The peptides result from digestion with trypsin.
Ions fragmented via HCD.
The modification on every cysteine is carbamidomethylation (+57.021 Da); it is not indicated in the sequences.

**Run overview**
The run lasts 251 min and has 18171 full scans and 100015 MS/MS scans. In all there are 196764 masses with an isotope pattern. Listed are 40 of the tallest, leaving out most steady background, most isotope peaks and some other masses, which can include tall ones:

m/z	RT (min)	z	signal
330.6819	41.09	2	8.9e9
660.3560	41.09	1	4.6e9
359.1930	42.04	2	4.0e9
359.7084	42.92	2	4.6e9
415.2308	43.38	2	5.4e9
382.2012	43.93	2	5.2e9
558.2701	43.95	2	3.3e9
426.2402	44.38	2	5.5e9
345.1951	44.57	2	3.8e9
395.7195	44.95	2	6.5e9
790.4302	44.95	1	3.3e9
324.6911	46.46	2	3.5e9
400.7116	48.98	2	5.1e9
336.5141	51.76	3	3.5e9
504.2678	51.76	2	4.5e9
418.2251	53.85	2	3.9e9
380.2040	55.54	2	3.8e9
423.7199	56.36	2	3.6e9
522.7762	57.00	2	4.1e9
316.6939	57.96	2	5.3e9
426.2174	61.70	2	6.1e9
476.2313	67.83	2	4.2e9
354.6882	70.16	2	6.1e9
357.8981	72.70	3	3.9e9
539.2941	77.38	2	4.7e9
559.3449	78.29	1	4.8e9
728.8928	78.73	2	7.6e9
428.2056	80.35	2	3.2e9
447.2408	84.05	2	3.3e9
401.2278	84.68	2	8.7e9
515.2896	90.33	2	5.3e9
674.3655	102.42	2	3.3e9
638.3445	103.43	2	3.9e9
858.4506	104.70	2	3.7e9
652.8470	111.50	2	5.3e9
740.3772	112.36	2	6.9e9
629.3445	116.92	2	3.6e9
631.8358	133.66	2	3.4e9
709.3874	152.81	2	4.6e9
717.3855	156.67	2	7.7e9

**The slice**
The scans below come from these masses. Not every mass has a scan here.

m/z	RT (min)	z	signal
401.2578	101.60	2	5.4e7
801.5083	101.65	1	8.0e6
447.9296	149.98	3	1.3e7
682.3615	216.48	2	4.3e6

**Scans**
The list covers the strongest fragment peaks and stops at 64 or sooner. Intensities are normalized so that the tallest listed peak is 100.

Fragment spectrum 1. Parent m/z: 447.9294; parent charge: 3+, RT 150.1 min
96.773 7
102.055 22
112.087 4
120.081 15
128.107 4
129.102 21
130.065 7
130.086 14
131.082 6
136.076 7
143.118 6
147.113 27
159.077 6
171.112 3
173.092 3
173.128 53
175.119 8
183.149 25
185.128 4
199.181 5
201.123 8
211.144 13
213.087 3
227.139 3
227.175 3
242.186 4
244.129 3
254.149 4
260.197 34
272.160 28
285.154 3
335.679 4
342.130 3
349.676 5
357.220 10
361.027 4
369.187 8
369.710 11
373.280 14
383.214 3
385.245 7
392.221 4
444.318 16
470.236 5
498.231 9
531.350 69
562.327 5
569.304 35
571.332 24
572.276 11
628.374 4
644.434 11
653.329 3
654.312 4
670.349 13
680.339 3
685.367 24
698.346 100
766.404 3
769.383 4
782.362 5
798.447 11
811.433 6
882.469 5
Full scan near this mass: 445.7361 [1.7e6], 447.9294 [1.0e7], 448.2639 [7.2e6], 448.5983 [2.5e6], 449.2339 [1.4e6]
Sequences that fit:
1. (ac)-DIRAAEISAILK 99%
Marked peaks:
- y1, 147.113
- y2, 260.197
- y3, 373.280
- y4, 444.318
- y5, 531.350
- y6, 644.434
- b5, 569.304
- b5^2, 285.154
- b6, 698.346
- b6^2, 349.676
- b7, 811.433
- y1-H2O, 129.102
- y1-NH3, 130.086
- y2-H2O, 242.186
- b6-H2O, 680.339
- a6, 670.349
- int SA-CO, 131.082
- int SA, 159.077
- int IS-CO, 173.128
- int AI, 185.128
- int IL-CO, 199.181
- int IS, 201.123
- int IL, 227.175
- int ISA-H2O, 254.149
- int ISA, 272.160
- int ISAI, 385.245
- immonium E, 102.055
- immonium R-NH3, 112.087

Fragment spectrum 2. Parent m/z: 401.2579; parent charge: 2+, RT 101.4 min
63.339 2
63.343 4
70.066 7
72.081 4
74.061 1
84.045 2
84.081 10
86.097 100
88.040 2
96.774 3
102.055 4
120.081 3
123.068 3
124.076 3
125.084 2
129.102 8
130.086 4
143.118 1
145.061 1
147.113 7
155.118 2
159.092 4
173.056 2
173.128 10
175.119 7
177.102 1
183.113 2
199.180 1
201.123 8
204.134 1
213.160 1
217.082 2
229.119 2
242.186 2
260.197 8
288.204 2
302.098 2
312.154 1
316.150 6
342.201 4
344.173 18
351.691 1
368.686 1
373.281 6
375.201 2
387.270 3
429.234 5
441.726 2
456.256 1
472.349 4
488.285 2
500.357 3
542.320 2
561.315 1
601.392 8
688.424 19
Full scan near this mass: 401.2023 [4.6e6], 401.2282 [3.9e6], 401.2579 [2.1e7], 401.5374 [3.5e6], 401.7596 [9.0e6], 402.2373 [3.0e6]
Sequences that fit:
1. ESLVLLK 95%
Marked peaks:
- y1, 147.113
- y2, 260.197
- y3, 373.281
- y4, 472.349
- b2, 217.082
- b4, 429.234
- b5, 542.320
- y1-H2O, 129.102
- y1-NH3, 130.086
- y2-H2O, 242.186
- b3-H2O, 312.154
- a1, 102.055
- int SL-CO, 173.128
- int SL-H2O, 183.113
- int SL, 201.123
- int LV, 213.160
- immonium V, 72.081
- immonium E-H2O, 84.045
- immonium K-NH3, 84.081
- immonium L/I, 86.097

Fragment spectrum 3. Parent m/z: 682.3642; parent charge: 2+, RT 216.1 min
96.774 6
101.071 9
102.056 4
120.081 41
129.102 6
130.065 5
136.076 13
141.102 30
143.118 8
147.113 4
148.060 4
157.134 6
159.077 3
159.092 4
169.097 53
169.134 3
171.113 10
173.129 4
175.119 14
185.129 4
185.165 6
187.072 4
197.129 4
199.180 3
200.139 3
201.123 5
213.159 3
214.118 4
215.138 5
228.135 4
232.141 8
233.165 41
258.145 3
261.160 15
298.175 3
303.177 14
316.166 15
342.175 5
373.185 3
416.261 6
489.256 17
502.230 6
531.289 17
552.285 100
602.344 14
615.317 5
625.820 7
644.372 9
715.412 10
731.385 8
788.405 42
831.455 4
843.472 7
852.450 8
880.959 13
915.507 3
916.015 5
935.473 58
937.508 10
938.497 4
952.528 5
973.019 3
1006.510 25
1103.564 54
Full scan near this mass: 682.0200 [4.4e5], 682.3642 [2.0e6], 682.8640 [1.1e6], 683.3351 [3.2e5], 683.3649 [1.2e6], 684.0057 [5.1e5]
Sequences that fit:
1. LFPAFGELWAGR 99%
Marked peaks:
- y1, 175.119
- y2, 232.141
- y3, 303.177
- y4, 489.256
- y5, 602.344
- y6, 731.385
- y7, 788.405
- y8, 935.473
- y9, 1006.510
- y10, 1103.564
- y10^2, 552.285
- y11^2, 625.820
- b2, 261.160
- a2, 233.165
- int PA-CO, 141.102
- int GE-CO, 159.077
- int PA, 169.097
- int GE, 187.072
- int FPA, 316.166
- int PAFG, 373.185
- int PAFGE, 502.230
- int PAFGEL, 615.317
- immonium E, 102.056
- immonium F, 120.081
- immonium W, 159.092

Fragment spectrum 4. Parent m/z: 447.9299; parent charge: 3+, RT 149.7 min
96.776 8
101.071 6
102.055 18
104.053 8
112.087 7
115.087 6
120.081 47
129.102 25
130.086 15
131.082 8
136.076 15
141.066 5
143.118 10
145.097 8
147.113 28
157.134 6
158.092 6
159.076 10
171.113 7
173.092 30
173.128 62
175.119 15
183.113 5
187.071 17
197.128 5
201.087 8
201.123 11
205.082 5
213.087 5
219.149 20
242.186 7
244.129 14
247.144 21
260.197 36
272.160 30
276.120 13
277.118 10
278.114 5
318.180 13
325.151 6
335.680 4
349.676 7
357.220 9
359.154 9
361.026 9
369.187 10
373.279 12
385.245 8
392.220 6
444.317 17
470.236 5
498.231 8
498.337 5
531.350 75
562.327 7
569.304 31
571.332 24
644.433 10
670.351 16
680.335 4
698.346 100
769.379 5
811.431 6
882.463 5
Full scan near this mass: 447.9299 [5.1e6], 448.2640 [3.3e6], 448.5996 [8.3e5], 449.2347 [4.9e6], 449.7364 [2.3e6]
The same precursor as scan 1 and at about the same time. Shared peaks include that scan's b6^2, b7, y1, y2, y3, y4, y5 and y6.
Sequences that fit:
1. (ac)-DIRAAEISAILK 99%
Marked peaks:
- y1, 147.113
- y2, 260.197
- y3, 373.279
- y4, 444.317
- y5, 531.350
- y6, 644.433
- b5, 569.304
- b6, 698.346
- b6^2, 349.676
- b7, 811.431
- y1-H2O, 129.102
- y1-NH3, 130.086
- y2-H2O, 242.186
- b6-H2O, 680.335
- a6, 670.351
- int ISA, 272.160
- int ISAI, 385.245
- immonium E, 102.055
- immonium R-NH3, 112.087

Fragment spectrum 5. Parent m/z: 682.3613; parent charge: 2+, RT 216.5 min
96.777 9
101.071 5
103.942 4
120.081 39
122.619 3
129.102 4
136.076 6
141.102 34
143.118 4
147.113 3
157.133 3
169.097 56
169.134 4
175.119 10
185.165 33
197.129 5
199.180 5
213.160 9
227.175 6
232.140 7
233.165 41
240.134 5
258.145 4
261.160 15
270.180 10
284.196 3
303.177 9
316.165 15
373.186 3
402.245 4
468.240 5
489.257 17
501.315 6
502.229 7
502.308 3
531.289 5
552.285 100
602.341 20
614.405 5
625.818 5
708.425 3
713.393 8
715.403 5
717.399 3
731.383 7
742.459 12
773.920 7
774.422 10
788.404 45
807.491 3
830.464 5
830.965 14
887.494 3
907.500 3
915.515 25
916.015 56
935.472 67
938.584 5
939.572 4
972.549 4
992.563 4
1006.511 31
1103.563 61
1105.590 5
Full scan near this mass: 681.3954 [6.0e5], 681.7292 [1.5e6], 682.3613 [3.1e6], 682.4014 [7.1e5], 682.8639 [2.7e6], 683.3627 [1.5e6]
Same precursor as scan 3 and at about the same time. Recurring here: scan 3's y5, y6, y7, y8, y9, y10, y10^2 and y11^2.
Sequences that fit:
1. LFPAFGELWAGR 99%
Marked peaks:
- y1, 175.119
- y2, 232.140
- y3, 303.177
- y4, 489.257
- y5, 602.341
- y6, 731.383
- y7, 788.404
- y8, 935.472
- y8^2, 468.240
- y9, 1006.511
- y10, 1103.563
- y10^2, 552.285
- y11^2, 625.818
- b2, 261.160
- a2, 233.165
- int PA-CO, 141.102
- int PA, 169.097
- int FPA, 316.165
- int PAFG, 373.186
- int PAFGE, 502.229
- immonium F, 120.081

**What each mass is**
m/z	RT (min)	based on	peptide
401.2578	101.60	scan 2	ESLVLLK
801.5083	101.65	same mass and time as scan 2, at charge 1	ESLVLLK
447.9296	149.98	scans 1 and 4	(ac)-DIRAAEISAILK
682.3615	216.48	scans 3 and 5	LFPAFGELWAGR